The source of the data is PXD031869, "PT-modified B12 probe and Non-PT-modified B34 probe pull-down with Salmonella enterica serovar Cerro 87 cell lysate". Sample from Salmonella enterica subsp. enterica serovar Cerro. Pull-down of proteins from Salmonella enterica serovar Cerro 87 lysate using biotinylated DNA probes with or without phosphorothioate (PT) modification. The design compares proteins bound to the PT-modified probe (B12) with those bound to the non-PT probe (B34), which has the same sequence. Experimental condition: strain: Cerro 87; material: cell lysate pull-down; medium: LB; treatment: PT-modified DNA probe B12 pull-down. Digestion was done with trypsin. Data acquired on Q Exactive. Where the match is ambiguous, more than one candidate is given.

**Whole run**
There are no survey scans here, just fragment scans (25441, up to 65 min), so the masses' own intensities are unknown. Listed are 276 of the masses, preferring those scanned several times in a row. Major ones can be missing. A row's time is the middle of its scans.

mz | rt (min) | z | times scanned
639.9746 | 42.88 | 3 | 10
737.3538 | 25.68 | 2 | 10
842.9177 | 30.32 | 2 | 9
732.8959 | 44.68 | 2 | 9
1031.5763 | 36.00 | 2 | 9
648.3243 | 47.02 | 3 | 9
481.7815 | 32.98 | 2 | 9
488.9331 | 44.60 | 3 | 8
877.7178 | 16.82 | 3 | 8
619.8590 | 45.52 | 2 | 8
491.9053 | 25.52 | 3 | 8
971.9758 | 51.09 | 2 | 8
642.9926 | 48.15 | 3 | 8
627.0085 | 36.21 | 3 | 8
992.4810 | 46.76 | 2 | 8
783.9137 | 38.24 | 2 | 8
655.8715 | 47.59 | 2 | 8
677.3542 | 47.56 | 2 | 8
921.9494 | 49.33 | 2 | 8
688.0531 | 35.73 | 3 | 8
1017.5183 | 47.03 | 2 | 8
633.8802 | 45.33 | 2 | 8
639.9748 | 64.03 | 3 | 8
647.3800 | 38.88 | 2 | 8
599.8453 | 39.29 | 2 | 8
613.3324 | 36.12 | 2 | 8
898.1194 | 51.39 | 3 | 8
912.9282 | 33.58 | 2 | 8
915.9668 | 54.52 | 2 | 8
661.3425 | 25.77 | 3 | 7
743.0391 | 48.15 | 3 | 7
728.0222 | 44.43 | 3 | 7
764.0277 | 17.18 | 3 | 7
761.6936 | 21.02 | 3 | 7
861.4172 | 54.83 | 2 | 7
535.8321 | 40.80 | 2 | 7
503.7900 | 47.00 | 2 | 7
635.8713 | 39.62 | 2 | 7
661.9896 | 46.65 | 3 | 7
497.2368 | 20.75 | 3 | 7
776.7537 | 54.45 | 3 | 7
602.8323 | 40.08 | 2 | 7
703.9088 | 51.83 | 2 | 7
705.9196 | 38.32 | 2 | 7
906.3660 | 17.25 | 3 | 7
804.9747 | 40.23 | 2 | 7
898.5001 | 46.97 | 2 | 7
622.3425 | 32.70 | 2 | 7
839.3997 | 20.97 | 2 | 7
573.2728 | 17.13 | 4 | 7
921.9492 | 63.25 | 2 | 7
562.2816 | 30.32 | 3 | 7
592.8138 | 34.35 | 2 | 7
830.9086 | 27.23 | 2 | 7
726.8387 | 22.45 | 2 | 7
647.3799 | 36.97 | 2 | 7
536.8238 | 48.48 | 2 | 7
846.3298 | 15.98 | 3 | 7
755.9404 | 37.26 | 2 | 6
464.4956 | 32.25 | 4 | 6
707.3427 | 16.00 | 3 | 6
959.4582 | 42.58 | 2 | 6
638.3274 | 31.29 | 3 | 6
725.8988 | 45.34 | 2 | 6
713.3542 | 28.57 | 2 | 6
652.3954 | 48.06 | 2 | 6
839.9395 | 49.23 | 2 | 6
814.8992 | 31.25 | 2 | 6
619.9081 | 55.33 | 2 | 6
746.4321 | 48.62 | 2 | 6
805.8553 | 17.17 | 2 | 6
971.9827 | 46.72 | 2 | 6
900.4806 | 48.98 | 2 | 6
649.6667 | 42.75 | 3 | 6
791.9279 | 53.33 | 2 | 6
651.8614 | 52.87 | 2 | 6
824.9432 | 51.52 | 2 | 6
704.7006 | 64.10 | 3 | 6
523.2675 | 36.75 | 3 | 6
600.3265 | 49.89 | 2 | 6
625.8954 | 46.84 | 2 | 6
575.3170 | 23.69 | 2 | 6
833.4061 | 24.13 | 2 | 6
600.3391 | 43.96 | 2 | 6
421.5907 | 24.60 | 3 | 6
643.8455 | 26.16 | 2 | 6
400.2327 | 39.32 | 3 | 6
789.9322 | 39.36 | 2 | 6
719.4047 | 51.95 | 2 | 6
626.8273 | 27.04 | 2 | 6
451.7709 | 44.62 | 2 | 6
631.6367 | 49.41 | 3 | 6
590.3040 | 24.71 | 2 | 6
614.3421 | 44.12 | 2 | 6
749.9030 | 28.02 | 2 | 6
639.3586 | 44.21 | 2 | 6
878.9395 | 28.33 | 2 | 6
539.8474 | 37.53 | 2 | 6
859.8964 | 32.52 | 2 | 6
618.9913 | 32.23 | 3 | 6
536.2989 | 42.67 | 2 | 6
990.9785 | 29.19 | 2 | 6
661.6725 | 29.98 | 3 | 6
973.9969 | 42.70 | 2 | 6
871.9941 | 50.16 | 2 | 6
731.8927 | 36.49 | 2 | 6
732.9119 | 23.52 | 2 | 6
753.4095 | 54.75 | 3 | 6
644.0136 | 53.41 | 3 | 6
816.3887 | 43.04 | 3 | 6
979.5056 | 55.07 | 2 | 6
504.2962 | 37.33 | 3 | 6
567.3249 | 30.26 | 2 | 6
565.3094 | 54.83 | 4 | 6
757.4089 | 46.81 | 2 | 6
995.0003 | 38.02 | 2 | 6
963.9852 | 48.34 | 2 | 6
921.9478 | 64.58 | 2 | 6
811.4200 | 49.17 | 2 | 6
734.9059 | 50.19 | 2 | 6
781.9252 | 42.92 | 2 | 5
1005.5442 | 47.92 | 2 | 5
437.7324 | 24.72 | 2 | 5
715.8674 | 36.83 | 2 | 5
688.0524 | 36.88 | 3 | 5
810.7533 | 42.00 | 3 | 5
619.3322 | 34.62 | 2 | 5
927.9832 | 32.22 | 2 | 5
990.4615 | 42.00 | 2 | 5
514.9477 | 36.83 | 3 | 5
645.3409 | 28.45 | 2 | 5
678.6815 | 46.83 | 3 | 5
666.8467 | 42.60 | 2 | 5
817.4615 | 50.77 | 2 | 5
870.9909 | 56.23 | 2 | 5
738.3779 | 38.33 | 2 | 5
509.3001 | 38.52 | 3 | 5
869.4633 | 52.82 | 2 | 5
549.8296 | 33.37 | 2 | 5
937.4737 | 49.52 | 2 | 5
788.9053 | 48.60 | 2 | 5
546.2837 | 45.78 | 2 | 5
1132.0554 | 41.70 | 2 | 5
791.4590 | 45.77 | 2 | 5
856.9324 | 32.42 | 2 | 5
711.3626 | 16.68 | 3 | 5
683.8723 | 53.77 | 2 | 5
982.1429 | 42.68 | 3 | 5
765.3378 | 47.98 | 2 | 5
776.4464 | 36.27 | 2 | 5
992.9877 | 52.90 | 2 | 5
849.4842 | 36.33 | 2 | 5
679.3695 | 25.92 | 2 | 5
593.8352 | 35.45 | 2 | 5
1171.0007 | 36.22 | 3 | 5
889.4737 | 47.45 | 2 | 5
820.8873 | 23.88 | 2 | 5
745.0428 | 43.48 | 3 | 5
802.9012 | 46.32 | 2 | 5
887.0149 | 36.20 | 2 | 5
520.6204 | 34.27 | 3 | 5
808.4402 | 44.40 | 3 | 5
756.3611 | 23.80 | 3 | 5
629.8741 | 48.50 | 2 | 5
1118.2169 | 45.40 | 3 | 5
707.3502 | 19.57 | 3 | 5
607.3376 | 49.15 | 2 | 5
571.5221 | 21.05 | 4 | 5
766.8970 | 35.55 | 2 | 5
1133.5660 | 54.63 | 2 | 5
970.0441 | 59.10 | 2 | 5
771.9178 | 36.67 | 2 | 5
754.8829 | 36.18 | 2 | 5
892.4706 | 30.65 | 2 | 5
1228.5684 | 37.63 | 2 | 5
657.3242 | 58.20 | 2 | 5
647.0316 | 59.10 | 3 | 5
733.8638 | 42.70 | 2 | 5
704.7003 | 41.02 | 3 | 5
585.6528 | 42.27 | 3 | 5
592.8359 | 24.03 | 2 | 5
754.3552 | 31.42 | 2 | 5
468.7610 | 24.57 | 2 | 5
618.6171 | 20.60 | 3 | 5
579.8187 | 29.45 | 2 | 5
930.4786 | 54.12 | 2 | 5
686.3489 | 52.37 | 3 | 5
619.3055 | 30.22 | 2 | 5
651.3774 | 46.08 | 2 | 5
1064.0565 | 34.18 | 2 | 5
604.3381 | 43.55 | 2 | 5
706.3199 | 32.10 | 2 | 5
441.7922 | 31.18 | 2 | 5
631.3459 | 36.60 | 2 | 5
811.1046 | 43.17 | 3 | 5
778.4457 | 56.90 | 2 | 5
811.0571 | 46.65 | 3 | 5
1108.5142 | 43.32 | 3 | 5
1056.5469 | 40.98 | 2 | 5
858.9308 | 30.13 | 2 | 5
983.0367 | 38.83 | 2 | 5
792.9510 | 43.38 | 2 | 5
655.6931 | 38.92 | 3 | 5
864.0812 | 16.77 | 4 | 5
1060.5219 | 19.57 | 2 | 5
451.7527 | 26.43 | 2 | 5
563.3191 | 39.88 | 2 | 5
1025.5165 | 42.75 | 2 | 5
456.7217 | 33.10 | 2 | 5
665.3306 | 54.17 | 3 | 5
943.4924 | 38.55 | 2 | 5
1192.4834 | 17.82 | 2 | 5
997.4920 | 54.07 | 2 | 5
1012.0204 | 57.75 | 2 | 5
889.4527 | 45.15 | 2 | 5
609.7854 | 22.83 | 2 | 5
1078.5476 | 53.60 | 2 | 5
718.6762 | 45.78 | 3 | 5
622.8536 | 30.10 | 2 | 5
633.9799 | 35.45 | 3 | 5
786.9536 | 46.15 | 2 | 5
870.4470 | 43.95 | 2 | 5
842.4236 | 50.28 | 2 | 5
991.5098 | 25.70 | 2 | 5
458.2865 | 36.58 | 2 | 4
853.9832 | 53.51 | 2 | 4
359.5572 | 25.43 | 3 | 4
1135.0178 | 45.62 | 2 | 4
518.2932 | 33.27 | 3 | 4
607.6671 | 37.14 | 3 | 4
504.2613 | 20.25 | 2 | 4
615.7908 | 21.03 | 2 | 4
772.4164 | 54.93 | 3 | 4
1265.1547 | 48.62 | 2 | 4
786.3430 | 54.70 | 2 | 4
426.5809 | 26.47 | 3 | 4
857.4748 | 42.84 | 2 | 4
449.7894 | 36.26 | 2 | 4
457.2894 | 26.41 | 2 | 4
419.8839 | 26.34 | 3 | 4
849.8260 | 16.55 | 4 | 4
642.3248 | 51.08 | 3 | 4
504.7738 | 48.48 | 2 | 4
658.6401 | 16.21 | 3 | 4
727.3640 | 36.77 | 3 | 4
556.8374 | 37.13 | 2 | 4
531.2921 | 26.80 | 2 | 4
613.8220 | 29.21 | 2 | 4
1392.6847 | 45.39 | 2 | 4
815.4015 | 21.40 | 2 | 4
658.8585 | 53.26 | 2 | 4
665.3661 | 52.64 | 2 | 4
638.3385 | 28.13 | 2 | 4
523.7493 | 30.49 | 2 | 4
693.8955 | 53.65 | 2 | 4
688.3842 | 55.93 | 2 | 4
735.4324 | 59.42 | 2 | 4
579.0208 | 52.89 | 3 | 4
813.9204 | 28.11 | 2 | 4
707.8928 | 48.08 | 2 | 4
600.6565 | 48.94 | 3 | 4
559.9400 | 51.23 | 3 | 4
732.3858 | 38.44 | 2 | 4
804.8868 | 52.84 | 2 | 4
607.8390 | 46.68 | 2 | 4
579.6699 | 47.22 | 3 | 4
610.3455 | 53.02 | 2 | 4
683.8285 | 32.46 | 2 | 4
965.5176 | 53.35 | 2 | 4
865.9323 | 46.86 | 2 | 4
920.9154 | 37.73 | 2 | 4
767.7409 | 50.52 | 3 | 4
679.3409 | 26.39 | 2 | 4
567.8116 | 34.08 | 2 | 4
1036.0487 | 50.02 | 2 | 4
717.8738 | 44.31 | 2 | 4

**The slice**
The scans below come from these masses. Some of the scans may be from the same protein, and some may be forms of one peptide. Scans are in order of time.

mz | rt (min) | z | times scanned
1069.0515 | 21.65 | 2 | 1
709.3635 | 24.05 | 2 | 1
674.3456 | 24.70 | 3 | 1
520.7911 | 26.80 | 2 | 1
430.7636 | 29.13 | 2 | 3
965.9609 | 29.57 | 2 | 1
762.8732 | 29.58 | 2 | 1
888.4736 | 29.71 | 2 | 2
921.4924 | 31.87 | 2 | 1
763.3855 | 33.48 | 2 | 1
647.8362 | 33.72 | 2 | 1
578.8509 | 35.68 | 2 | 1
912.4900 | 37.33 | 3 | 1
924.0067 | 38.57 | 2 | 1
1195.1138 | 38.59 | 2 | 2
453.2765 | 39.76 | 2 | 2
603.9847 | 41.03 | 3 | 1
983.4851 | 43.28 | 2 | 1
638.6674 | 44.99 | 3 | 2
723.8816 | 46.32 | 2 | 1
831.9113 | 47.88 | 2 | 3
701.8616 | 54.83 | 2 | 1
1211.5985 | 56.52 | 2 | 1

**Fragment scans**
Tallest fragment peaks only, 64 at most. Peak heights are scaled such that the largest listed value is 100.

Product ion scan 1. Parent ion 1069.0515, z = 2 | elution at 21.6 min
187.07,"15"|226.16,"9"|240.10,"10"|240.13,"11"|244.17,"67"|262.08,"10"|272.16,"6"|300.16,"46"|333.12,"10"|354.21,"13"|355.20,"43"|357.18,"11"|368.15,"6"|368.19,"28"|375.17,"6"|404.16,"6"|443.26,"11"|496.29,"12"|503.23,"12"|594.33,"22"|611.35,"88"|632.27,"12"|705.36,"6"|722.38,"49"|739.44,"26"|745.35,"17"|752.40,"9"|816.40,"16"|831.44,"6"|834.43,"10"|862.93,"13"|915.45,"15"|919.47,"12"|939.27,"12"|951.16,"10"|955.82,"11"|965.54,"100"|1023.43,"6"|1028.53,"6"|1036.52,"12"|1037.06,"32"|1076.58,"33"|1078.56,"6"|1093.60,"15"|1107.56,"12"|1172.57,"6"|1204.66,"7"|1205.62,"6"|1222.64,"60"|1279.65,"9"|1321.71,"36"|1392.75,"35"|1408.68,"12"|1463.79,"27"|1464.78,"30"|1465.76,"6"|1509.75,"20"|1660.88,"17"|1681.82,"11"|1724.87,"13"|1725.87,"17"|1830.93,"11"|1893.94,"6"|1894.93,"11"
Annotated peaks: y2 = 244.17, y4 = 443.26, y6 = 611.35, y7 = 739.44, y9 = 965.54, y10 = 1093.60, y11 = 1222.64, y12 = 1321.71, y13 = 1392.75, y14 = 1463.79, y16^2+ = 834.43, y17 = 1724.87, y17^2+ = 862.93, y18^2+ = 919.47, b2 = 187.07, b3 = 300.16, b8 = 745.35, b9 = 816.40, b10 = 915.45, b12 = 1172.57, b19 = 1893.94, y2-H2O = 226.16, y3-H2O = 354.21, y3-NH3 = 355.20, y6-NH3 = 594.33, y10-NH3 = 1076.58, y11-NH3 = 1205.62, b9-CH4SO = 752.40, b15-NH3 = 1509.75, a3 = 272.16, int. PAA = 240.13, int. GGM[Oxidation] = 262.08, int. GGM[Oxidation]A = 333.12, int. VEQ = 357.18, int. PAAQ = 368.19, int. LGGM[Oxidation] = 375.17, y14 13C = 1464.78, y17 13C = 1725.87, b19 13C = 1894.93
First choice: GEILGGM[Oxidation]AAVEQPEKPAAQPK
Estimated confidence: 99%
Protein: Small ribosomal subunit protein uS3 (rpsC, P0A7V6)

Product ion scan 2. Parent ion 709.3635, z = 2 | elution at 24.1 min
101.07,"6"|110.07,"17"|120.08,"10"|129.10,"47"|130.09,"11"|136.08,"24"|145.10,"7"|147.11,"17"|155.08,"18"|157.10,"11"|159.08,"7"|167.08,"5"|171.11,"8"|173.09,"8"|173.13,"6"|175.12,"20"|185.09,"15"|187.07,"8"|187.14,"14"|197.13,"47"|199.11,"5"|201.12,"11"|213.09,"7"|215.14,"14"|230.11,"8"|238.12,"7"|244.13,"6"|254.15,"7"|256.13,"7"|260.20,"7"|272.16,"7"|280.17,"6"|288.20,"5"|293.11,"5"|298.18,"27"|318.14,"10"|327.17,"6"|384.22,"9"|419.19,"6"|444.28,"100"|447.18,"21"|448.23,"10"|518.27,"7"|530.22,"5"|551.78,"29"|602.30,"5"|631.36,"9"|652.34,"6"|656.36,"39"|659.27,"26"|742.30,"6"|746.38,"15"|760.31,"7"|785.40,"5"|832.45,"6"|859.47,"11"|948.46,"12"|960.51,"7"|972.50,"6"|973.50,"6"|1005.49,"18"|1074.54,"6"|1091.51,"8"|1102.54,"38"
Annotated peaks: y1 = 147.11, y2 = 260.20, y4 = 444.28, y6 = 656.36, y7 = 785.40, y8 = 948.46, y9 = 1005.49, y10 = 1102.54, y10^2+ = 551.78, y11^2+ = 602.30, b2 = 215.14, y1-H2O = 129.10, y1-NH3 = 130.09, b2-H2O = 197.13, b3-H2O = 298.18, a2 = 187.14, int. PG = 155.08, int. PS-CO = 157.10, int. PS-H2O = 167.08, int. TP-CO = 171.11, int. SI-CO = 173.13, int. PS = 185.09, int. TP = 199.11, int. SI = 201.12, int. PD = 213.09, int. TPG-H2O = 238.12, int. TPG = 256.13, int. YE = 293.11, int. PGY = 318.14, int. TPGY = 419.19, int. PGYE = 447.18, int. PGYEPD = 659.27, immonium Y = 136.08
First choice: ITTPGYEPDPSIK
Estimated confidence: 99%
Protein: ATP-dependent RNA helicase RhlE (rhlE, A0A5W1RJF3)

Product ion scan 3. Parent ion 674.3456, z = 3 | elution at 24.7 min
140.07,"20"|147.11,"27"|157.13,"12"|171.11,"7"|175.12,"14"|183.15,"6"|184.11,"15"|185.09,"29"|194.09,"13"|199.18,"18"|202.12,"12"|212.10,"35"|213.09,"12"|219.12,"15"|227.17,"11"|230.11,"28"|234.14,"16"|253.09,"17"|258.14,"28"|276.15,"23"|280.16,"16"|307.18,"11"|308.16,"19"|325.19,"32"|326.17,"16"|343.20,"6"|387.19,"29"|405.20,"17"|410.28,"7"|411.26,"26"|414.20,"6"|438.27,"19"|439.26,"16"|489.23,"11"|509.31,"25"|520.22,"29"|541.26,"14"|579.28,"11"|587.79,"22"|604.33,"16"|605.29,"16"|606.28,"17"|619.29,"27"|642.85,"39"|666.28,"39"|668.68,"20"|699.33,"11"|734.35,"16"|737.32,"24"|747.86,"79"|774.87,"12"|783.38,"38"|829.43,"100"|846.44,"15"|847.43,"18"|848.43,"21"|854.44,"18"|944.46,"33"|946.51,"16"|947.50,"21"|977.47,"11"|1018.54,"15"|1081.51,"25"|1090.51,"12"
Annotated peaks: y1 = 147.11, y2 = 234.14, y6 = 604.33, y9 = 946.51, b9 = 977.47, b9^2+ = 489.23, y5-H2O^2+ = 258.14, y15-H2O^2+ = 783.38, b11-H2O^2+ = 579.28, y9 13C = 947.50
First choice: VSLHMHQGSPTQIAEAVSK via the M+1 peak
Estimated confidence: 30%
Not ruled out: VSLHMHQGSPTQ[Deamidated]IAEAVSK 10%
Protein: HTH-type transcriptional regulator CysB (cysB, P06614), if the peptide is right

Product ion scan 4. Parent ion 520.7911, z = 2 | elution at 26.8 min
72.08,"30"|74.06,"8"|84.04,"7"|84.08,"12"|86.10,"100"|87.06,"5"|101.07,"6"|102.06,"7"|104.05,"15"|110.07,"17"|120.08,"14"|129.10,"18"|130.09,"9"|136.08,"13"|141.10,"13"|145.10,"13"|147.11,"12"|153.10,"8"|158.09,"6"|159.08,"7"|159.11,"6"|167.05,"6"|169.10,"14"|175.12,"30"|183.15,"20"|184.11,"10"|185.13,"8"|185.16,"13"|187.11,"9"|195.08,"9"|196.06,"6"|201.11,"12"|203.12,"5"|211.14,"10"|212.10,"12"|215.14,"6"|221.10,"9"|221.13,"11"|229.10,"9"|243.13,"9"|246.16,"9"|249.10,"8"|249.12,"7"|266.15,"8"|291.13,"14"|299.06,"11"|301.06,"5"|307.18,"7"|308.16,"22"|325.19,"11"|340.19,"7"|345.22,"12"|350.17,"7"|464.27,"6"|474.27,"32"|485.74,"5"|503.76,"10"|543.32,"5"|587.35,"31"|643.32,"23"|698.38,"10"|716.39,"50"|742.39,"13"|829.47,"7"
Annotated peaks: y1 = 175.12, y2 = 246.16, y3 = 345.22, y4 = 474.27, y5 = 587.35, y6 = 716.39, y7 = 829.47, b2 = 212.10, b3 = 325.19, y1-NH3 = 158.09, y6-H2O = 698.38, b2-NH3 = 195.08, b3-H2O = 307.18, b3-NH3 = 308.16, a1 = 87.06, a2 = 184.11, int. PL-CO = 183.15, int. PL = 211.14, int. LE-CO = 215.14, int. LE = 243.13, int. PLE = 340.19, immonium V = 72.08, immonium E-H2O = 84.04, immonium L/I = 86.10, immonium E = 102.06
First choice: NPLEIEVAR
Estimated confidence: 99%
Protein: ATP-dependent RNA helicase RhlE (rhlE, A0A5W1RJF3)

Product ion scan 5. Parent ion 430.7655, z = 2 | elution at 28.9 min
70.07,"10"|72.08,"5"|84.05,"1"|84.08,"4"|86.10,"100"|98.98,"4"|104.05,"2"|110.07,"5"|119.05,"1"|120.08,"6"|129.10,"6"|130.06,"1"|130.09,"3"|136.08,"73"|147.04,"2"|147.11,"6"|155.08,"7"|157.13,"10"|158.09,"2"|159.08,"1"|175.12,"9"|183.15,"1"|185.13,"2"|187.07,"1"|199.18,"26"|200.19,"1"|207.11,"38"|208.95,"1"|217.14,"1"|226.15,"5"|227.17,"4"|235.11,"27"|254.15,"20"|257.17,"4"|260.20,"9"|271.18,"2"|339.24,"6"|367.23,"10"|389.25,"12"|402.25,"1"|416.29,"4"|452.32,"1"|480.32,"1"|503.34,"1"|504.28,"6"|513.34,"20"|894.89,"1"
Annotated peaks: y1 = 147.11, y2 = 260.20, y4 = 416.29, y5 = 513.34, y5^2+ = 257.17, b2 = 235.11, y1-H2O = 129.10, y1-NH3 = 130.09, a2 = 207.11, int. PG = 155.08, int. AL-CO = 157.13, int. AL = 185.13, int. PGV = 254.15, int. LPGV = 367.23, immonium P = 70.07, immonium V = 72.08, immonium K-NH3 = 84.08, immonium L/I = 86.10, immonium Y = 136.08
First choice: YALPGVIK
Estimated confidence: 98%
Protein: HTH-type transcriptional regulator CysB (cysB, P06614)

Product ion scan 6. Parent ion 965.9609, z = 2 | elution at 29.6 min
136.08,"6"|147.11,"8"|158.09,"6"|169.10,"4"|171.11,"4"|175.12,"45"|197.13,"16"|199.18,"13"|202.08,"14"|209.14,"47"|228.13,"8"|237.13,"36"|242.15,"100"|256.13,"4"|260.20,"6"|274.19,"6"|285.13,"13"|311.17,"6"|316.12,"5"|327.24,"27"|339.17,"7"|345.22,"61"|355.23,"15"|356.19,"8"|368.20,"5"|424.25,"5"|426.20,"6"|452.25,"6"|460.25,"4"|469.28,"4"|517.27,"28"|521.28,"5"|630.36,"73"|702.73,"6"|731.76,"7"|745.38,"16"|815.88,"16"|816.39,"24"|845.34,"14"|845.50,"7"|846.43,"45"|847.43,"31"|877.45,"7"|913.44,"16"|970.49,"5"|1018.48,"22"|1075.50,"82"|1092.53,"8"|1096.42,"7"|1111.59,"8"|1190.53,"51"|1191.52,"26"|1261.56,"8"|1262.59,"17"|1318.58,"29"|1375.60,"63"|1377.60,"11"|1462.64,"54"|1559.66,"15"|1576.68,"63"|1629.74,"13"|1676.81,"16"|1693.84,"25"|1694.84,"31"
Annotated peaks: y1 = 175.12, y2 = 274.19, y3 = 345.22, y4 = 460.25, y5 = 517.27, y6 = 630.36, y7 = 745.38, y8 = 846.43, y10 = 1018.48, y11 = 1075.50, y12 = 1190.53, y13 = 1261.56, y14 = 1318.58, y15 = 1375.60, y16 = 1462.64, y17 = 1576.68, b3 = 242.15, b4 = 355.23, b5 = 469.28, b11 = 913.44, y1-NH3 = 158.09, y17-NH3 = 1559.66, b5-NH3 = 452.25, a4 = 327.24, int. GL = 171.11, int. NS = 202.08, int. IN = 228.13, int. NSGG = 316.12
First choice: AGLINSGGADGGDTDLGDAVR
Estimated confidence: 99%
Protein: Fructose-bisphosphate aldolase class 1 (fbaB, A0A2T9Q5Q7)

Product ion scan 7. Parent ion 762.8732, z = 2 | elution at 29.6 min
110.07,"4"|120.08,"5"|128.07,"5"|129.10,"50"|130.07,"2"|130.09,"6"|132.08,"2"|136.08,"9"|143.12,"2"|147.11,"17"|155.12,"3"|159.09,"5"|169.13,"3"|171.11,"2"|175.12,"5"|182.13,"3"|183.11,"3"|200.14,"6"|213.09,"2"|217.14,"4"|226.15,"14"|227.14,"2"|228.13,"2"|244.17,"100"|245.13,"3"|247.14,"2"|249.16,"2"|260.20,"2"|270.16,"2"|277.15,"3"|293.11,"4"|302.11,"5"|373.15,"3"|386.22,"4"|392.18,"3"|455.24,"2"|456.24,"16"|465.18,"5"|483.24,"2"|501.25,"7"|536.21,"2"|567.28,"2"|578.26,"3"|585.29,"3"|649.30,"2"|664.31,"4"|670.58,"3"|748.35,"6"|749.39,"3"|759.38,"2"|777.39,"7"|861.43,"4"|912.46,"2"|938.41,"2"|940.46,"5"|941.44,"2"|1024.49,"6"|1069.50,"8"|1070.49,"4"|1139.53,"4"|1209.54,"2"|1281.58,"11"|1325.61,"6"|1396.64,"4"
Annotated peaks: y1 = 147.11, y2 = 244.17, y4 = 456.24, y5 = 585.29, y6 = 748.35, y7 = 861.43, y8 = 1024.49, y9 = 1139.53, y10 = 1325.61, y11 = 1396.64, b2 = 200.14, b3 = 386.22, b4 = 501.25, b5 = 664.31, b6 = 777.39, b7 = 940.46, b8 = 1069.50, b10 = 1281.58, y1-H2O = 129.10, y1-NH3 = 130.09, y2-H2O = 226.15, y2-NH3 = 227.14, y5-H2O = 567.28, b2-H2O = 182.13, b2-NH3 = 183.11, b4-H2O = 483.24, b6-H2O = 759.38, a6 = 749.39, a7 = 912.46, int. PD = 213.09, int. YL-CO = 249.16, int. YL = 277.15, int. YE = 293.11, int. WD = 302.11, int. AWD = 373.15, int. WDY = 465.18, int. AWDY = 536.21, immonium Y = 136.08, immonium W = 159.09
First choice: KAWDYLYEPDPK
Estimated confidence: 99%
Protein: ATP synthase gamma chain (atpG, Q8ZKW8)

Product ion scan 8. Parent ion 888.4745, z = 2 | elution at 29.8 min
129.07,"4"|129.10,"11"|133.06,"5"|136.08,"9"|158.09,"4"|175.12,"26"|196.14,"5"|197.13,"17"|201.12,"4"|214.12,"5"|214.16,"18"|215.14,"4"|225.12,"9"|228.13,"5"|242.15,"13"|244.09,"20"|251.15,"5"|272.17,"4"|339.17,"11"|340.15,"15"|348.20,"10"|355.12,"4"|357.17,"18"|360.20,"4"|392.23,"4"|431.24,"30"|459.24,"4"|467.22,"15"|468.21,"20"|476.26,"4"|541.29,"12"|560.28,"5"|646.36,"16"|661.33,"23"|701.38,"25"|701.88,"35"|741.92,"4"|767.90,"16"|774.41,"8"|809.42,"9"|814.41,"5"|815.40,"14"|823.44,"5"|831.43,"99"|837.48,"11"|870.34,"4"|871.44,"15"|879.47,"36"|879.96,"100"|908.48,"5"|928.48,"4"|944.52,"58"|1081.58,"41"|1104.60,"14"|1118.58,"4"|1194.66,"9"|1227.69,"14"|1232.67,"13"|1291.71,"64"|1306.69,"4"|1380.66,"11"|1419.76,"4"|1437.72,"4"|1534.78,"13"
Annotated peaks: y1 = 175.12, y4 = 360.20, y5 = 431.24, y6 = 560.28, y7 = 661.33, y8 = 774.41, y9 = 831.43, y10 = 944.52, y11 = 1081.58, y11^2+ = 541.29, y12 = 1194.66, y13 = 1291.71, y13^2+ = 646.36, y14 = 1419.76, y15 = 1534.78, y15^2+ = 767.90, b2 = 242.15, b3 = 357.17, y1-NH3 = 158.09, y14-H2O^2+ = 701.38, y14-NH3^2+ = 701.88, b2-NH3 = 225.12, b3-H2O = 339.17, b3-NH3 = 340.15, b4-H2O = 467.22, b4-NH3 = 468.21, b7-H2O = 814.41, b7-NH3 = 815.40, b8-NH3 = 928.48, a2 = 214.16, precursor-H2O^2+ = 879.47, precursor-NH3^2+ = 879.96, int. AG = 129.07, int. IT-H2O = 197.13, int. IT = 215.14, int. DQ = 244.09, int. LH = 251.15, int. PLH = 348.20, int. QPLH = 476.26
First choice: QIDQPLHLGITEAGGAR
Estimated confidence: 99%
Protein: 4-hydroxy-3-methylbut-2-en-1-yl diphosphate synthase (flavodoxin) (ispG, P58671)

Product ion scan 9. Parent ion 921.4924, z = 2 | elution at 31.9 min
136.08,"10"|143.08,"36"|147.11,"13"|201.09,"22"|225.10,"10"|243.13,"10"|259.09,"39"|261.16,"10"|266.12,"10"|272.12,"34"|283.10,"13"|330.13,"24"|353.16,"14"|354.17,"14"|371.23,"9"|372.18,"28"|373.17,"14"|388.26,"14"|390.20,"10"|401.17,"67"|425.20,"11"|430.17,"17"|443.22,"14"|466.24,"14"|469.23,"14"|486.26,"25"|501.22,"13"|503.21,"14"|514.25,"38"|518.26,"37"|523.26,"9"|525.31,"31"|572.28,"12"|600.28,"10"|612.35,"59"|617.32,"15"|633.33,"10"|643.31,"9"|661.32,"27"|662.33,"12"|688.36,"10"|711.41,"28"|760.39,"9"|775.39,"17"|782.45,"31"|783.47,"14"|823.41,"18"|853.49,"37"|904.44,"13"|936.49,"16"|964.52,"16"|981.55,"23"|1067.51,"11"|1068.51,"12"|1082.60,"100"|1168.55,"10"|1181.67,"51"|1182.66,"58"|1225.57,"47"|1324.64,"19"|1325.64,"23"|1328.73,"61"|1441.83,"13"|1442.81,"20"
Annotated peaks: y1 = 147.11, y3 = 388.26, y4 = 525.31, y5 = 612.35, y6 = 711.41, y7 = 782.45, y8 = 853.49, y9 = 981.55, y10 = 1082.60, y11 = 1181.67, y12 = 1328.73, y13 = 1441.83, b2 = 143.08, b3 = 272.12, b4 = 401.17, b5 = 514.25, b6 = 661.32, b7 = 760.39, y3-NH3 = 371.23, y9-NH3 = 964.52, b6-H2O = 643.31, a4 = 373.17, a5 = 486.26, a6 = 633.33, int. AE = 201.09, int. SH = 225.10, int. EL = 243.13, int. EE = 259.09, int. LF = 261.16, int. HQ = 266.12, int. AEE = 330.13, int. SHQ = 353.16, int. ELF = 390.20, int. AEEL = 443.22, int. SHQI = 466.24, y11 13C = 1182.66
First choice: AAEELFVTQAAVSHQIK
Estimated confidence: 99%
Protein: Glycine cleavage system transcriptional activator (gcvA, A0A2T9QBS0)

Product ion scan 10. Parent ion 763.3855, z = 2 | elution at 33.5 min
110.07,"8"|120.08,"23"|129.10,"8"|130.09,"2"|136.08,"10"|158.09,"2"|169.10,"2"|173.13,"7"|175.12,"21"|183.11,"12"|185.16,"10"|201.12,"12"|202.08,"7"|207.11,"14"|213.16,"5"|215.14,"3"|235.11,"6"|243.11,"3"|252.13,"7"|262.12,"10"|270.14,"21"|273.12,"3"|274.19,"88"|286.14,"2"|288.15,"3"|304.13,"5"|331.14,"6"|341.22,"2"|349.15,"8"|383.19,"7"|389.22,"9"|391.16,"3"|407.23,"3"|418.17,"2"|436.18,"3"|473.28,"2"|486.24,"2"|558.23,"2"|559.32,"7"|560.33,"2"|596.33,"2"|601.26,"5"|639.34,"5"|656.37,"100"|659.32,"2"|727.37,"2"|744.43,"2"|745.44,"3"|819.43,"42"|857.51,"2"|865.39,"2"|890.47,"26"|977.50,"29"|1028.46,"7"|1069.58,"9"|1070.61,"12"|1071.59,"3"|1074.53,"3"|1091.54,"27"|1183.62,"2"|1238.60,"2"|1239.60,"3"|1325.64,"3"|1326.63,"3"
Annotated peaks: y1 = 175.12, y2 = 274.19, y3 = 389.22, y5 = 559.32, y6 = 656.37, y7 = 819.43, y8 = 890.47, y9 = 977.50, y10 = 1091.54, y11 = 1238.60, y12 = 1325.64, b2 = 201.12, b3 = 288.15, y1-NH3 = 158.09, y6-NH3 = 639.34, y10-NH3 = 1074.53, b2-H2O = 183.11, b3-H2O = 270.14, a2 = 173.13, int. NS = 202.08, int. SF-CO = 207.11, int. SF = 235.11, int. FN = 262.12, int. NSA = 273.12, int. GID = 286.14, int. SFN-H2O = 331.14, int. SFN = 349.15, int. PGID = 383.19, int. SSFN = 436.18, immonium F = 120.08, immonium Y = 136.08, y11 13C = 1239.60, y12 13C = 1326.63
First choice: LSSFNSAYPGIDVR
Estimated confidence: 99%
Protein: Glycine cleavage system transcriptional activator (gcvA, A0A2T9QBS0)

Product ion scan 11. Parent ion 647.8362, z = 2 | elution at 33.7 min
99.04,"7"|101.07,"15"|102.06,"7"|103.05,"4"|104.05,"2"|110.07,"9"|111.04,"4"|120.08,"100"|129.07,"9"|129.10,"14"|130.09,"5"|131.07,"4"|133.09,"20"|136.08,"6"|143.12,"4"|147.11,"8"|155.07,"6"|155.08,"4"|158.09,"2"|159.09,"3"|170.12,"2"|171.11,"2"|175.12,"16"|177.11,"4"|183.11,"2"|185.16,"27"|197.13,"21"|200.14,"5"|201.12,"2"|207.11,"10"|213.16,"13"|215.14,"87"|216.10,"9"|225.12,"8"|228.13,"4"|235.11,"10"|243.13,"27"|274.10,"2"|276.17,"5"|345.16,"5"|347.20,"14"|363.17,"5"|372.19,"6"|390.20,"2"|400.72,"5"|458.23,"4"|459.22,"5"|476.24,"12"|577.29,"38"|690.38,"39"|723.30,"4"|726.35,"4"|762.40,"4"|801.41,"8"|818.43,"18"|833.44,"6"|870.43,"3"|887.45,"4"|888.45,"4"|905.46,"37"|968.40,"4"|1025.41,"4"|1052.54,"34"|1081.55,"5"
Annotated peaks: y1 = 175.12, y2 = 276.17, y3 = 347.20, y4 = 476.24, y5 = 577.29, y6 = 690.38, y7 = 818.43, y8 = 905.46, y9 = 1052.54, b2 = 243.13, b3 = 390.20, y1-NH3 = 158.09, y4-H2O = 458.23, y7-H2O^2+ = 400.72, y8-NH3 = 888.45, b2-H2O = 225.12, b3-H2O = 372.19, b4-H2O = 459.22, b7-H2O = 801.41, a1 = 102.06, a2 = 215.14, int. FS-CO = 207.11, int. SQ = 216.10, int. FS = 235.11, int. FSQ-H2O = 345.16, int. FSQ = 363.17, immonium Q = 101.07, immonium F = 120.08
First choice: EIFSQLTEATR
Estimated confidence: 99%
Protein: Glycine cleavage system transcriptional activator (gcvA, A0A2T9QBS0)

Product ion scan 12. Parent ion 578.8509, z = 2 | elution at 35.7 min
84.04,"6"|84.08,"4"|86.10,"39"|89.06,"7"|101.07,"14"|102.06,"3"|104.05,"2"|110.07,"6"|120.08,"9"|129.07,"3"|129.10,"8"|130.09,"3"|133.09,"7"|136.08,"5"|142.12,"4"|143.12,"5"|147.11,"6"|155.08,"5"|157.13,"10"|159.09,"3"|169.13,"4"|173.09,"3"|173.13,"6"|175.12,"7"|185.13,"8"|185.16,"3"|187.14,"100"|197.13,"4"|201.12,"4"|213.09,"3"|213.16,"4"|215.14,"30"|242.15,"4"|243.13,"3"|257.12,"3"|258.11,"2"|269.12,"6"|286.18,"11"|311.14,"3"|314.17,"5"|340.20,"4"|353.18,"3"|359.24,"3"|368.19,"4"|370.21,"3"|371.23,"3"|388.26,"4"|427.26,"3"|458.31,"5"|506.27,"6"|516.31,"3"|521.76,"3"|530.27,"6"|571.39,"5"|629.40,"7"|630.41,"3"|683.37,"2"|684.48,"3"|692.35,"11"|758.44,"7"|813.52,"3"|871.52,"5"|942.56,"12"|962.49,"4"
Annotated peaks: y1 = 147.11, y3 = 388.26, y4 = 516.31, y5 = 629.40, y6 = 758.44, y7 = 871.52, y8 = 942.56, b2 = 215.14, b3 = 286.18, y1-H2O = 129.10, y1-NH3 = 130.09, y3-NH3 = 371.23, b2-H2O = 197.13, a2 = 187.14, int. IA-CO = 157.13, int. IA = 185.13, int. LQ = 242.15, int. LE = 243.13, int. QQ = 257.12, int. ALE = 314.17, int. LQQ = 370.21, int. IALE = 427.26, immonium E-H2O = 84.04, immonium K-NH3 = 84.08, immonium L/I = 86.10, immonium Q = 101.07, immonium E = 102.06
First choice: TIALELQQLK
Estimated confidence: 99%
Protein: ABC transporter ATP-binding protein (A6E75_15475, A0A2T9Q7V0)

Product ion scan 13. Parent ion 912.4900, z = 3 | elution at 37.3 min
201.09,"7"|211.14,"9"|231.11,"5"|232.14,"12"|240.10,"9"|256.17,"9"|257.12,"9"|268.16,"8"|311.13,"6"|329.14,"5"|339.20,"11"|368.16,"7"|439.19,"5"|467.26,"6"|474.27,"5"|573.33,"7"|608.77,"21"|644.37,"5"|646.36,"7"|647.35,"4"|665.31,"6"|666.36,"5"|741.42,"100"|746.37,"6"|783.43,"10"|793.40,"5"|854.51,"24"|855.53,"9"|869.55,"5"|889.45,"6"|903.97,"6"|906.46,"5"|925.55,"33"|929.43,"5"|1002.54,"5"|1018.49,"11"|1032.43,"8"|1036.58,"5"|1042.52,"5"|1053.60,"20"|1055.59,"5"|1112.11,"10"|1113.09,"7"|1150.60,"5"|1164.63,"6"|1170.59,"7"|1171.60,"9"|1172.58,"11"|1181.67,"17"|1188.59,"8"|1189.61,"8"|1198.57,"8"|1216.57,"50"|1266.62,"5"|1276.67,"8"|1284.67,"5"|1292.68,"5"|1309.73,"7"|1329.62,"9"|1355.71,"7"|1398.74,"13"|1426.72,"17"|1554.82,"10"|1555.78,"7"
Annotated peaks: y2 = 232.14, y4 = 474.27, y5 = 573.33, y6 = 644.37, y7 = 741.42, y8 = 854.51, y9 = 925.55, y10 = 1053.60, y11 = 1181.67, y12 = 1309.73, y20^2+ = 1112.11, b3 = 256.17, b8 = 889.45, b9 = 1018.49, b13 = 1426.72, y10-NH3 = 1036.58, y11-NH3 = 1164.63, y12-NH3 = 1292.68, y12-H2O^2+ = 646.36, a13 = 1398.74, int. AE = 201.09, int. PI = 211.14, int. QQ = 257.12, int. PAV = 268.16, int. AEQ-H2O = 311.13, int. AEQ = 329.14, int. PIQ = 339.20, int. PIQQ = 467.26, int. PIQQQA = 666.36
First choice: AIAEQGYREPTPIQQQAIPAVLEGR
Estimated confidence: 99%
Protein: ATP-dependent RNA helicase RhlE (rhlE, A0A5W1RJF3)

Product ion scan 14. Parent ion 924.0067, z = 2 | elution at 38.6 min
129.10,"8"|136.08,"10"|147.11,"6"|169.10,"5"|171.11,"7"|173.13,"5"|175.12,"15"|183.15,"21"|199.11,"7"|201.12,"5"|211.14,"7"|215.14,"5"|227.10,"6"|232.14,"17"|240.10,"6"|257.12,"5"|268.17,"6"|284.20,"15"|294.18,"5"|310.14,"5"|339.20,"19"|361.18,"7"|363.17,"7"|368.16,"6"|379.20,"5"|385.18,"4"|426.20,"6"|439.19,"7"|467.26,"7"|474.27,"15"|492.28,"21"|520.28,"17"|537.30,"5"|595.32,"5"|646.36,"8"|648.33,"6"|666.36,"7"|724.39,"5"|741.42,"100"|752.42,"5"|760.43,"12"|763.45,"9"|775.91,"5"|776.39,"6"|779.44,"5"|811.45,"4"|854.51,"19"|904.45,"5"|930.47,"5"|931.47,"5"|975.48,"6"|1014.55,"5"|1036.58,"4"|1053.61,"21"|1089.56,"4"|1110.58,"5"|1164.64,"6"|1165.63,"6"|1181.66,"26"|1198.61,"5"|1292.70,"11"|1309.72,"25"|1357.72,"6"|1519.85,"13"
Compared with scan 13, this peptide measures about 888.45 Da lighter. Recurring here: scan 13's y2, y4, y7, y8, y10, y11 and y12.
Annotated peaks: y1 = 175.12, y2 = 232.14, y3 = 361.18, y4 = 474.27, y7 = 741.42, y8 = 854.51, y10 = 1053.61, y11 = 1181.66, y12 = 1309.72, y14 = 1519.85, y14^2+ = 760.43, b2 = 227.10, y7-NH3 = 724.39, y10-NH3 = 1036.58, y11-NH3 = 1164.64, y12-NH3 = 1292.70, y12-H2O^2+ = 646.36, b3-H2O = 310.14, b5-H2O = 520.28, b6-H2O = 648.33, b7-H2O = 776.39, b8-H2O = 904.45, b9-H2O = 975.48, b10-NH3 = 1089.56, a2 = 199.11, int. PA = 169.10, int. AV = 171.11, int. PI-CO = 183.15, int. PI = 211.14, int. QQ = 257.12, int. PAV = 268.17, int. AVL = 284.20, int. PIQ = 339.20, int. QQQ = 385.18, int. PIQQ = 467.26, int. PTPIQ = 537.30, int. PIQQQ = 595.32, int. PIQQQA = 666.36
First choice: EPTPIQQQAIPAVLEGR
Estimated confidence: 99%
Protein: ATP-dependent RNA helicase RhlE (rhlE, A0A5W1RJF3)

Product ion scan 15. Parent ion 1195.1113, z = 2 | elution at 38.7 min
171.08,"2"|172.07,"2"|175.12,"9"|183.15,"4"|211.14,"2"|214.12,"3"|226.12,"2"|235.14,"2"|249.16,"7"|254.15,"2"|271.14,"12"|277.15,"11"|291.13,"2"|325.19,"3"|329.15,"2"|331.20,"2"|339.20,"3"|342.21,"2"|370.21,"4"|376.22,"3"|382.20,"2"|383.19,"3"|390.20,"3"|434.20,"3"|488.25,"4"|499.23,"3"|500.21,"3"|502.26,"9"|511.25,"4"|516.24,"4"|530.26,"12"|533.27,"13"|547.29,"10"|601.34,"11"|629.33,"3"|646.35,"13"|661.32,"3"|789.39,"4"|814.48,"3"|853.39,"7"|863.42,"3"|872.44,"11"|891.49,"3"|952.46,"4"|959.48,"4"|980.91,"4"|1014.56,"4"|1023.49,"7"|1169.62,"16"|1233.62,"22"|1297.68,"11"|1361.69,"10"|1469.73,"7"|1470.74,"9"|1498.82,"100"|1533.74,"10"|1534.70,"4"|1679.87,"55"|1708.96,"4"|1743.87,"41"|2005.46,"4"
Annotated peaks: y1 = 175.12, y7 = 853.39, y8 = 952.46, y9 = 1023.49, y11 = 1233.62, y13 = 1361.69, y15 = 1533.74, y17 = 1743.87, y17^2+ = 872.44, b2 = 277.15, b3 = 376.22, b5 = 547.29, b6 = 646.35, y6-CH4SO = 661.32, y11-CH4SO = 1169.62, y13-CH4SO = 1297.68, y15-CH4SO = 1469.73, y17-CH4SO = 1679.87, y17-H2O^2+ = 863.42, b5-NH3 = 530.26, b6-NH3 = 629.33, a2 = 249.16, int. GAP = 226.12, int. VGN = 271.14, int. VGNV = 370.21, int. PIGD = 383.19, int. YVGN = 434.20, int. PIGDGA = 511.25, y15-CH4SO 13C = 1470.74
First choice: IYVGNVPIGDGAPIAVQSM[Oxidation]TNTR
Estimated confidence: 99%
Protein: 4-hydroxy-3-methylbut-2-en-1-yl diphosphate synthase (flavodoxin) (ispG, P58671)

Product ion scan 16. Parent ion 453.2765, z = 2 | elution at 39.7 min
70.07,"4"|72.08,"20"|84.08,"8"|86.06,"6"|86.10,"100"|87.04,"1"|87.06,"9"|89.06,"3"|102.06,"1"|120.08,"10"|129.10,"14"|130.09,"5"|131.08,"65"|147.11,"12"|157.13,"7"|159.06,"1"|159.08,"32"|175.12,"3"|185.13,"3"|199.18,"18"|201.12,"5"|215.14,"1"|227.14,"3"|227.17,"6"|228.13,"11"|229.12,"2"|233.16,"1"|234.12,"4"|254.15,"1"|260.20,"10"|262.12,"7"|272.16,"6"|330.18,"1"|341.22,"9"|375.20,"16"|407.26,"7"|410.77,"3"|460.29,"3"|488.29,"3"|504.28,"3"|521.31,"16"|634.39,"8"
Annotated peaks: y1 = 147.11, y2 = 260.20, y3 = 407.26, y4 = 521.31, y5 = 634.39, b2 = 159.08, b3 = 272.16, y1-H2O = 129.10, y1-NH3 = 130.09, y4-NH3 = 504.28, b3-H2O = 254.15, a2 = 131.08, int. AL-CO = 157.13, int. AL = 185.13, int. LI-CO = 199.18, int. LI = 227.17, int. IN = 228.13, int. NF-CO = 234.12, int. NF = 262.12, int. LIN = 341.22, int. INF = 375.20, int. LINF = 488.29, immonium K-NH3 = 84.08, immonium L/I = 86.10, immonium N = 87.06, immonium F = 120.08
First choice: SALINFLK
Estimated confidence: 99%
Protein: dTDP-4-amino-4,6-dideoxygalactose transaminase (wecE, A0A5Z5MPZ5)

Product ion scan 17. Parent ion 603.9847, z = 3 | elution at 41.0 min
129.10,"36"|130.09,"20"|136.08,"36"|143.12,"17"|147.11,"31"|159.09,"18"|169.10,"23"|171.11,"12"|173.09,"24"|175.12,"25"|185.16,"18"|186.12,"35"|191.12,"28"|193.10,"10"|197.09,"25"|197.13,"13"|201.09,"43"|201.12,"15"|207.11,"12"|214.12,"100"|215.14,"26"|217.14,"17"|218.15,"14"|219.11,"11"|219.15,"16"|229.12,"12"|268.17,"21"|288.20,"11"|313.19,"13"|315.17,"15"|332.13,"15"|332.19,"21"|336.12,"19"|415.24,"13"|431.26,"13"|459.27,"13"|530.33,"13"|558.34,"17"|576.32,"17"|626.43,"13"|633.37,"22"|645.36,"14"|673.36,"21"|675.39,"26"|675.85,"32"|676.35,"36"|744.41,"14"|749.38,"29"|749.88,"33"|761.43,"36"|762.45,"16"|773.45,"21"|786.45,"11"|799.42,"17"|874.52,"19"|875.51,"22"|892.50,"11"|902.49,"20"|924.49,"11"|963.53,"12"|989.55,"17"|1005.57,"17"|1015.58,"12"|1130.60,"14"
Annotated peaks: y1 = 147.11, y2 = 218.15, y3 = 332.19, y4 = 431.26, y5 = 530.33, y6 = 645.36, y7 = 773.45, y8 = 902.49, y9 = 1015.58, y10 = 1130.60, y12^2+ = 675.85, y13^2+ = 749.38, b2 = 214.12, b3 = 313.19, y1-H2O = 129.10, y1-NH3 = 130.09, y2-NH3 = 201.12, y3-NH3 = 315.17, b2-NH3 = 197.09, a2 = 186.12, int. GYD = 336.12, immonium Y = 136.08, y12^2+ 13C = 676.35, y13^2+ 13C = 749.88
First choice: VNVFGYDLEKDVVNAK
Estimated confidence: 99%
Protein: ABC transporter ATP-binding protein (A6E75_15475, A0A2T9Q7V0)

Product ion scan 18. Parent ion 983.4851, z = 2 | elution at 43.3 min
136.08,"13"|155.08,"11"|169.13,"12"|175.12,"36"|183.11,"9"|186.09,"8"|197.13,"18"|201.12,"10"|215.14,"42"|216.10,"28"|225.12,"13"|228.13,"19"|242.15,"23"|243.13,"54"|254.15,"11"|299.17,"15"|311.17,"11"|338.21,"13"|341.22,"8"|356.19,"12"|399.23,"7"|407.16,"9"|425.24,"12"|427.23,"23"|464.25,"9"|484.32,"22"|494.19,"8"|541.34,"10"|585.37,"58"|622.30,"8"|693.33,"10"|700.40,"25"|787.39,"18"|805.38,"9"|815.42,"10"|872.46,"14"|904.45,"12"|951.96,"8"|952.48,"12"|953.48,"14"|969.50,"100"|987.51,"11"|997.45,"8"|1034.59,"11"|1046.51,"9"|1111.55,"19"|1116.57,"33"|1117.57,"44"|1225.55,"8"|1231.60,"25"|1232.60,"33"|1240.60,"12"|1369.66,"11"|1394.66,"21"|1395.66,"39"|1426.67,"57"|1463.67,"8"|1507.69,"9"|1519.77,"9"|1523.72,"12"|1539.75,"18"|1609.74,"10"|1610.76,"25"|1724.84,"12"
Annotated peaks: y1 = 175.12, y5 = 622.30, y6 = 693.33, y8 = 953.48, y10 = 1111.55, y11 = 1240.60, y12 = 1369.66, y13 = 1426.67, y14 = 1539.75, y15 = 1610.76, y16 = 1724.84, b2 = 242.15, b3 = 356.19, b4 = 427.23, b2-NH3 = 225.12, a4 = 399.23, int. NAI = 299.17
First choice: LQNAIGEEGTLFAQTMSR
Estimated confidence: 99%
Protein: Fructose-6-phosphate aldolase (fsa, Q8ZKM8)
Probable second peptide in the scan: ELLSQYDFPGDDTPIVR (2+), giving b2 = 243.13, y4 = 484.32, y5 = 585.37, y6 = 700.40, y7 = 815.42, y9 = 969.50, y10 = 1116.57, y11 = 1231.60, y12 = 1394.66, y14 = 1609.74

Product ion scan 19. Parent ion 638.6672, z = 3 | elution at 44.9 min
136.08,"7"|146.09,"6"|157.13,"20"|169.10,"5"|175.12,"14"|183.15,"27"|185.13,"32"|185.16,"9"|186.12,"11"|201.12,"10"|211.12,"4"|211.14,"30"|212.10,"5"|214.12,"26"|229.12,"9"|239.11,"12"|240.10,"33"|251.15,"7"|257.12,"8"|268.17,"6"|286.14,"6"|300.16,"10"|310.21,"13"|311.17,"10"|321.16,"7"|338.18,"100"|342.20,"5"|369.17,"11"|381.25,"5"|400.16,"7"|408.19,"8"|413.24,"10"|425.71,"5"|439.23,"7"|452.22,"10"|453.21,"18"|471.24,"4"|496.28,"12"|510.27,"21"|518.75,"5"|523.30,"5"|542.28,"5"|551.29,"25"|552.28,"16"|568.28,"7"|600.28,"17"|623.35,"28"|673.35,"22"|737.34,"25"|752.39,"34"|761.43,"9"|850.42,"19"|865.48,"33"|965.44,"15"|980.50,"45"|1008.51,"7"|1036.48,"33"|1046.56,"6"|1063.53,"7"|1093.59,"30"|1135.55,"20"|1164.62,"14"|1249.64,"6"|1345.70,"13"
Annotated peaks: y1 = 175.12, y2 = 338.18, y3 = 453.21, y4 = 600.28, y5 = 737.34, y5^2+ = 369.17, y6 = 850.42, y6^2+ = 425.71, y7 = 965.44, y8 = 1036.48, y8^2+ = 518.75, y9 = 1135.55, y9^2+ = 568.28, y11 = 1345.70, y11^2+ = 673.35, b2 = 257.12, y2-NH3 = 321.16, b2-H2O = 239.11, b2-NH3 = 240.10, b4-H2O = 452.22, b5-H2O = 551.29, b5-NH3 = 552.28, b7-H2O = 761.43, b10-H2O = 1046.56, int. PL-CO = 183.15, int. VN-CO = 186.12, int. DI-CO = 201.12, int. PL = 211.14, int. VN = 214.12, int. DI = 229.12, int. IH = 251.15, int. VAD = 286.14, int. ADI = 300.16, int. VPL = 310.21, int. NVP = 311.17, int. PLVA = 381.25, int. HFD = 400.16, int. PLVAD = 496.28, immonium Y = 136.08
First choice: QQVNVPLVADIHFDYR
Estimated confidence: 99%
Protein: 4-hydroxy-3-methylbut-2-en-1-yl diphosphate synthase (flavodoxin) (ispG, P58671)
Probable second peptide in the scan: LALDLEIATYR (2+), giving b2 = 185.13, b4 = 413.24, y3 = 439.23, y4 = 510.27, y5 = 623.35, y6 = 752.39, y7 = 865.48, y8 = 980.50, y9 = 1093.59, y10 = 1164.62

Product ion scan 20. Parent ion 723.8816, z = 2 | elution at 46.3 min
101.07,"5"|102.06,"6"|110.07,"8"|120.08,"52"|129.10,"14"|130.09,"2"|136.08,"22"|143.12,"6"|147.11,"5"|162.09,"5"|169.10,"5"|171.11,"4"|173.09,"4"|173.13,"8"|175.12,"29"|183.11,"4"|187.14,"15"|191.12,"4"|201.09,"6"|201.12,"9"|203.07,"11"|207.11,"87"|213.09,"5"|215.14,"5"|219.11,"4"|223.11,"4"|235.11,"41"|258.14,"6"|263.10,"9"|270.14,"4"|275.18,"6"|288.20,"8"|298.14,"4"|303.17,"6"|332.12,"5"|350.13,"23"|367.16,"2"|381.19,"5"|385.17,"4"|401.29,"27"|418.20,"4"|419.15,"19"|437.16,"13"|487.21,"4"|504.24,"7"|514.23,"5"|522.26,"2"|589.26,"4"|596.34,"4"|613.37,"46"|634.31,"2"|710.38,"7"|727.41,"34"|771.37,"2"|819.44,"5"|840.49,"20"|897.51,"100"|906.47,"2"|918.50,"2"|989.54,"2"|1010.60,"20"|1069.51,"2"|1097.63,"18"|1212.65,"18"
Annotated peaks: y1 = 175.12, y2 = 288.20, y3 = 401.29, y5 = 613.37, y6 = 727.41, y7 = 840.49, y8 = 897.51, y9 = 1010.60, y10 = 1097.63, y11 = 1212.65, b2 = 235.11, b3 = 350.13, b4 = 437.16, y5-NH3 = 596.34, y6-NH3 = 710.38, b3-H2O = 332.12, b4-H2O = 419.15, b6-H2O = 589.26, a2 = 207.11, int. LG-CO = 143.12, int. LG = 171.11, int. SL-CO = 173.13, int. SL-H2O = 183.11, int. SL = 201.12, int. DS = 203.07, int. PD = 213.09, int. SLG = 258.14, int. FD = 263.10, immonium F = 120.08
First choice: SFDSLGLNPDILR
Estimated confidence: 99%
Protein: ATP-dependent RNA helicase RhlE (rhlE, A0A5W1RJF3)

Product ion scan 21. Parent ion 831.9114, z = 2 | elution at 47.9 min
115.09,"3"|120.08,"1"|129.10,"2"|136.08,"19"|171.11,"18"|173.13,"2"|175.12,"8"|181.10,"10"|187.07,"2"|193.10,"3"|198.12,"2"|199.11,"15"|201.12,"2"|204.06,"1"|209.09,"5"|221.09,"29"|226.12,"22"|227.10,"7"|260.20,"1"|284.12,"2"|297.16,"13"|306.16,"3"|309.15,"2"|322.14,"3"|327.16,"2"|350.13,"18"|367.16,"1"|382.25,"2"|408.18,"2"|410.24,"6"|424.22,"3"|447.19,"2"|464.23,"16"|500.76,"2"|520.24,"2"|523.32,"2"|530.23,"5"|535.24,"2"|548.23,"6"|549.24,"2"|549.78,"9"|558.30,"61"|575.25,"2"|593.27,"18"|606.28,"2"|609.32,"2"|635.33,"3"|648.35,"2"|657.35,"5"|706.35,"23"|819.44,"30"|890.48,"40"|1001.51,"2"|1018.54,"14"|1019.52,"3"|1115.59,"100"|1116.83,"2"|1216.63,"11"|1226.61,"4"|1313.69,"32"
Annotated peaks: y1 = 175.12, y2 = 306.16, y4 = 464.23, y5 = 593.27, y6 = 706.35, y7 = 819.44, y8 = 890.48, y9 = 1018.54, y10 = 1115.59, y10^2+ = 558.30, y11 = 1216.63, y12 = 1313.69, y12^2+ = 657.35, b2 = 221.09, b3 = 350.13, b4 = 447.19, b5 = 548.23, y9-NH3 = 1001.51, y9-H2O^2+ = 500.76, y10-NH3^2+ = 549.78, y12-H2O^2+ = 648.35, b5-H2O = 530.23, a2 = 193.10, a3 = 322.14, a5 = 520.24, int. PT-CO = 171.11, int. PT-H2O = 181.10, int. GE = 187.07, int. PQ-CO = 198.12, int. PT = 199.11, int. EP-H2O = 209.09, int. PQ = 226.12, int. EP = 227.10, int. GEP = 284.12, int. PQA = 297.16, int. TPQ-H2O = 309.15, int. TPQ = 327.16, int. PQAL = 410.24, int. PTPQ = 424.22, int. PQALL = 523.32, immonium Y = 136.08
First choice: YGEPTPQALLESAMR
Estimated confidence: 99%
Protein: 4-hydroxy-3-methylbut-2-en-1-yl diphosphate synthase (flavodoxin) (ispG, P58671)

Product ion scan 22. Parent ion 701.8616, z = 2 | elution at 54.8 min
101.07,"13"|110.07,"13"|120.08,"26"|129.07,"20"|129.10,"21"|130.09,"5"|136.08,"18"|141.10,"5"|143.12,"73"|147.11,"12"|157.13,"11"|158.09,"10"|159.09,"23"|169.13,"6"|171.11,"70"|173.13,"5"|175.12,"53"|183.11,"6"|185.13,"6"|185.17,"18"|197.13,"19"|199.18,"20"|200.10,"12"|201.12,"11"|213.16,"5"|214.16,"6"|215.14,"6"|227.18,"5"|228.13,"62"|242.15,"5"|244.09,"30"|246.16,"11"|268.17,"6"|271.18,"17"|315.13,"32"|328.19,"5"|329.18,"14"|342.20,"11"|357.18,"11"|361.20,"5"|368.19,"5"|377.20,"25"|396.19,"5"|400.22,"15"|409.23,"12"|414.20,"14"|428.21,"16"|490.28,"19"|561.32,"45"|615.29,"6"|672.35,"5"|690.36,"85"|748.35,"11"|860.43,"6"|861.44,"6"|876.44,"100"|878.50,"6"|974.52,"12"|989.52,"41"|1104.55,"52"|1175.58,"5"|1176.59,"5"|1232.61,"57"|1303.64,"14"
Annotated peaks: y1 = 175.12, y2 = 246.16, y3 = 377.20, y4 = 490.28, y5 = 561.32, y6 = 690.36, y7 = 876.44, y8 = 989.52, y9 = 1104.55, y10 = 1175.58, y11 = 1232.61, y12 = 1303.64, b2 = 171.11, b3 = 228.13, b5 = 414.20, y1-NH3 = 158.09, y6-H2O = 672.35, b5-H2O = 396.19, a2 = 143.12, int. AG-CO = 101.07, int. AG = 129.07, int. AL-CO = 157.13, int. AL = 185.13, int. AGA = 200.10, int. GAD = 244.09, int. AGAD = 315.13, int. GADL = 357.18, immonium W = 159.09, y10 13C = 1176.59
First choice: VAGADLWEALMAR
Estimated confidence: 99%
Protein: UDP-N-acetyl-D-mannosaminuronic acid transferase (wecG, P37457)

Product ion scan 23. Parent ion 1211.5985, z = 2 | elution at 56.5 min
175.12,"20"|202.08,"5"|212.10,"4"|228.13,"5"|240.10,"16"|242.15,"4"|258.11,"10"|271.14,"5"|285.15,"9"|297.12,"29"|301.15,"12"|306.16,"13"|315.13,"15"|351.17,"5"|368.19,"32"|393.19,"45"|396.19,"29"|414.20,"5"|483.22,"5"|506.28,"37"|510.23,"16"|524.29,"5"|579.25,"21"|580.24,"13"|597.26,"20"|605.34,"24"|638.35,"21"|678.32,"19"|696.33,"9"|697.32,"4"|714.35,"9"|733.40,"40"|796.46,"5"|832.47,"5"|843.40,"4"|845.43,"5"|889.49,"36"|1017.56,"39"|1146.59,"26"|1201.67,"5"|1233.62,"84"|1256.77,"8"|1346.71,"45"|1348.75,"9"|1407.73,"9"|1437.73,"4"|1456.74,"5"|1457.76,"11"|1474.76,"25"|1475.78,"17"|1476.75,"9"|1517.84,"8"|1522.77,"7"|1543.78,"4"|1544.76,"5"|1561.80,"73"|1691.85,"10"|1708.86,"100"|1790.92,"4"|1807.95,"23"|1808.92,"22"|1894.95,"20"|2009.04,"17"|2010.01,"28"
Annotated peaks: y1 = 175.12, y2 = 306.16, y3 = 393.19, y4 = 506.28, y5 = 605.34, y6 = 733.40, y7 = 832.47, y8 = 889.49, y9 = 1017.56, y10 = 1146.59, y11 = 1233.62, y12 = 1346.71, y13 = 1474.76, y14 = 1561.80, y15 = 1708.86, y16 = 1807.95, y17 = 1894.95, y18 = 2009.04, b2 = 258.11, b3 = 315.13, b4 = 414.20, b7 = 714.35, y13-H2O = 1456.74, y13-NH3 = 1457.76, y14-H2O = 1543.78, y14-NH3 = 1544.76, y15-NH3 = 1691.85, y16-NH3 = 1790.92, b2-H2O = 240.10, b3-H2O = 297.12, b4-H2O = 396.19, b5-H2O = 510.23, b6-H2O = 597.26, b7-H2O = 696.33, b7-NH3 = 697.32, b8-H2O = 843.40, int. NS = 202.08, int. VQ = 228.13, int. QL = 242.15, int. GVN = 271.14, int. QGV = 285.15, int. VNS = 301.15
First choice: EQGVNSVFSQLSEQGVQVLSMR
Estimated confidence: 90%
Protein: ABC transporter ATP-binding protein (A6E75_15475, A0A2T9Q7V0)

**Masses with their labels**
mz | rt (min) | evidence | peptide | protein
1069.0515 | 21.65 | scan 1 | GEILGGM[Oxidation]AAVEQPEKPAAQPK | rpsC
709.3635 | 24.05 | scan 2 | ITTPGYEPDPSIK | rhlE
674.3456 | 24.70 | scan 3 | VSLHMHQGSPTQIAEAVSK via the M+1 peak (only a guess) | cysB, if the peptide is right
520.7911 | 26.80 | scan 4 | NPLEIEVAR | rhlE
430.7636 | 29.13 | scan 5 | YALPGVIK | cysB
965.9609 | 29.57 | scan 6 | AGLINSGGADGGDTDLGDAVR | fbaB
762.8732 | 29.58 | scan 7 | KAWDYLYEPDPK | atpG
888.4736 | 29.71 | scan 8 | QIDQPLHLGITEAGGAR | ispG
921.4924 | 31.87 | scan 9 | AAEELFVTQAAVSHQIK | gcvA
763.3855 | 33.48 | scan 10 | LSSFNSAYPGIDVR | gcvA
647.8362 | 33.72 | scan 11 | EIFSQLTEATR | gcvA
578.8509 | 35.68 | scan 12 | TIALELQQLK | ABC transporter ATP-binding protein (A0A2T9Q7V0)
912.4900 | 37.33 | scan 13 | AIAEQGYREPTPIQQQAIPAVLEGR | rhlE
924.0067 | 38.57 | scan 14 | EPTPIQQQAIPAVLEGR | rhlE
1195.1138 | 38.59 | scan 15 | IYVGNVPIGDGAPIAVQSM[Oxidation]TNTR | ispG
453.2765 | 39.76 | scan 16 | SALINFLK | wecE
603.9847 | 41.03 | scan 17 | VNVFGYDLEKDVVNAK | ABC transporter ATP-binding protein (A0A2T9Q7V0)
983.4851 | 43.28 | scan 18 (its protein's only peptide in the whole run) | LQNAIGEEGTLFAQTMSR | fsa (rests on one peptide)
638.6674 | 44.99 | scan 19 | QQVNVPLVADIHFDYR | ispG
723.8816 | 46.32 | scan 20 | SFDSLGLNPDILR | rhlE
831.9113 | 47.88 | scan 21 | YGEPTPQALLESAMR | ispG
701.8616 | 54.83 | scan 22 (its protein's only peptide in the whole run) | VAGADLWEALMAR | wecG (rests on one peptide)
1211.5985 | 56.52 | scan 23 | EQGVNSVFSQLSEQGVQVLSMR | ABC transporter ATP-binding protein (A0A2T9Q7V0)

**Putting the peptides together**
- Scans 2, 4, 13, 14 and 20: 5 peptides of ATP-dependent RNA helicase RhlE (rhlE, A0A5W1RJF3). These scans cover residues 2-39, 204-212 and 371-383 of its 455 residues.
- Scans 8, 15, 19 and 21: 4 peptides of 4-hydroxy-3-methylbut-2-en-1-yl diphosphate synthase (flavodoxin) (ispG, P58671). These scans cover residues 15-37, 77-92, 149-163 and 198-214 of its 372 residues.
- Scans 9, 10 and 11: 3 peptides of Glycine cleavage system transcriptional activator (gcvA, A0A2T9QBS0). These scans cover residues 26-42, 75-85 and 113-126 of its 305 residues.
- Scans 12, 17 and 23: 3 peptides of ABC transporter ATP-binding protein (A6E75_15475, A0A2T9Q7V0). These scans cover residues 2-11, 62-77 and 265-286 of its 308 residues.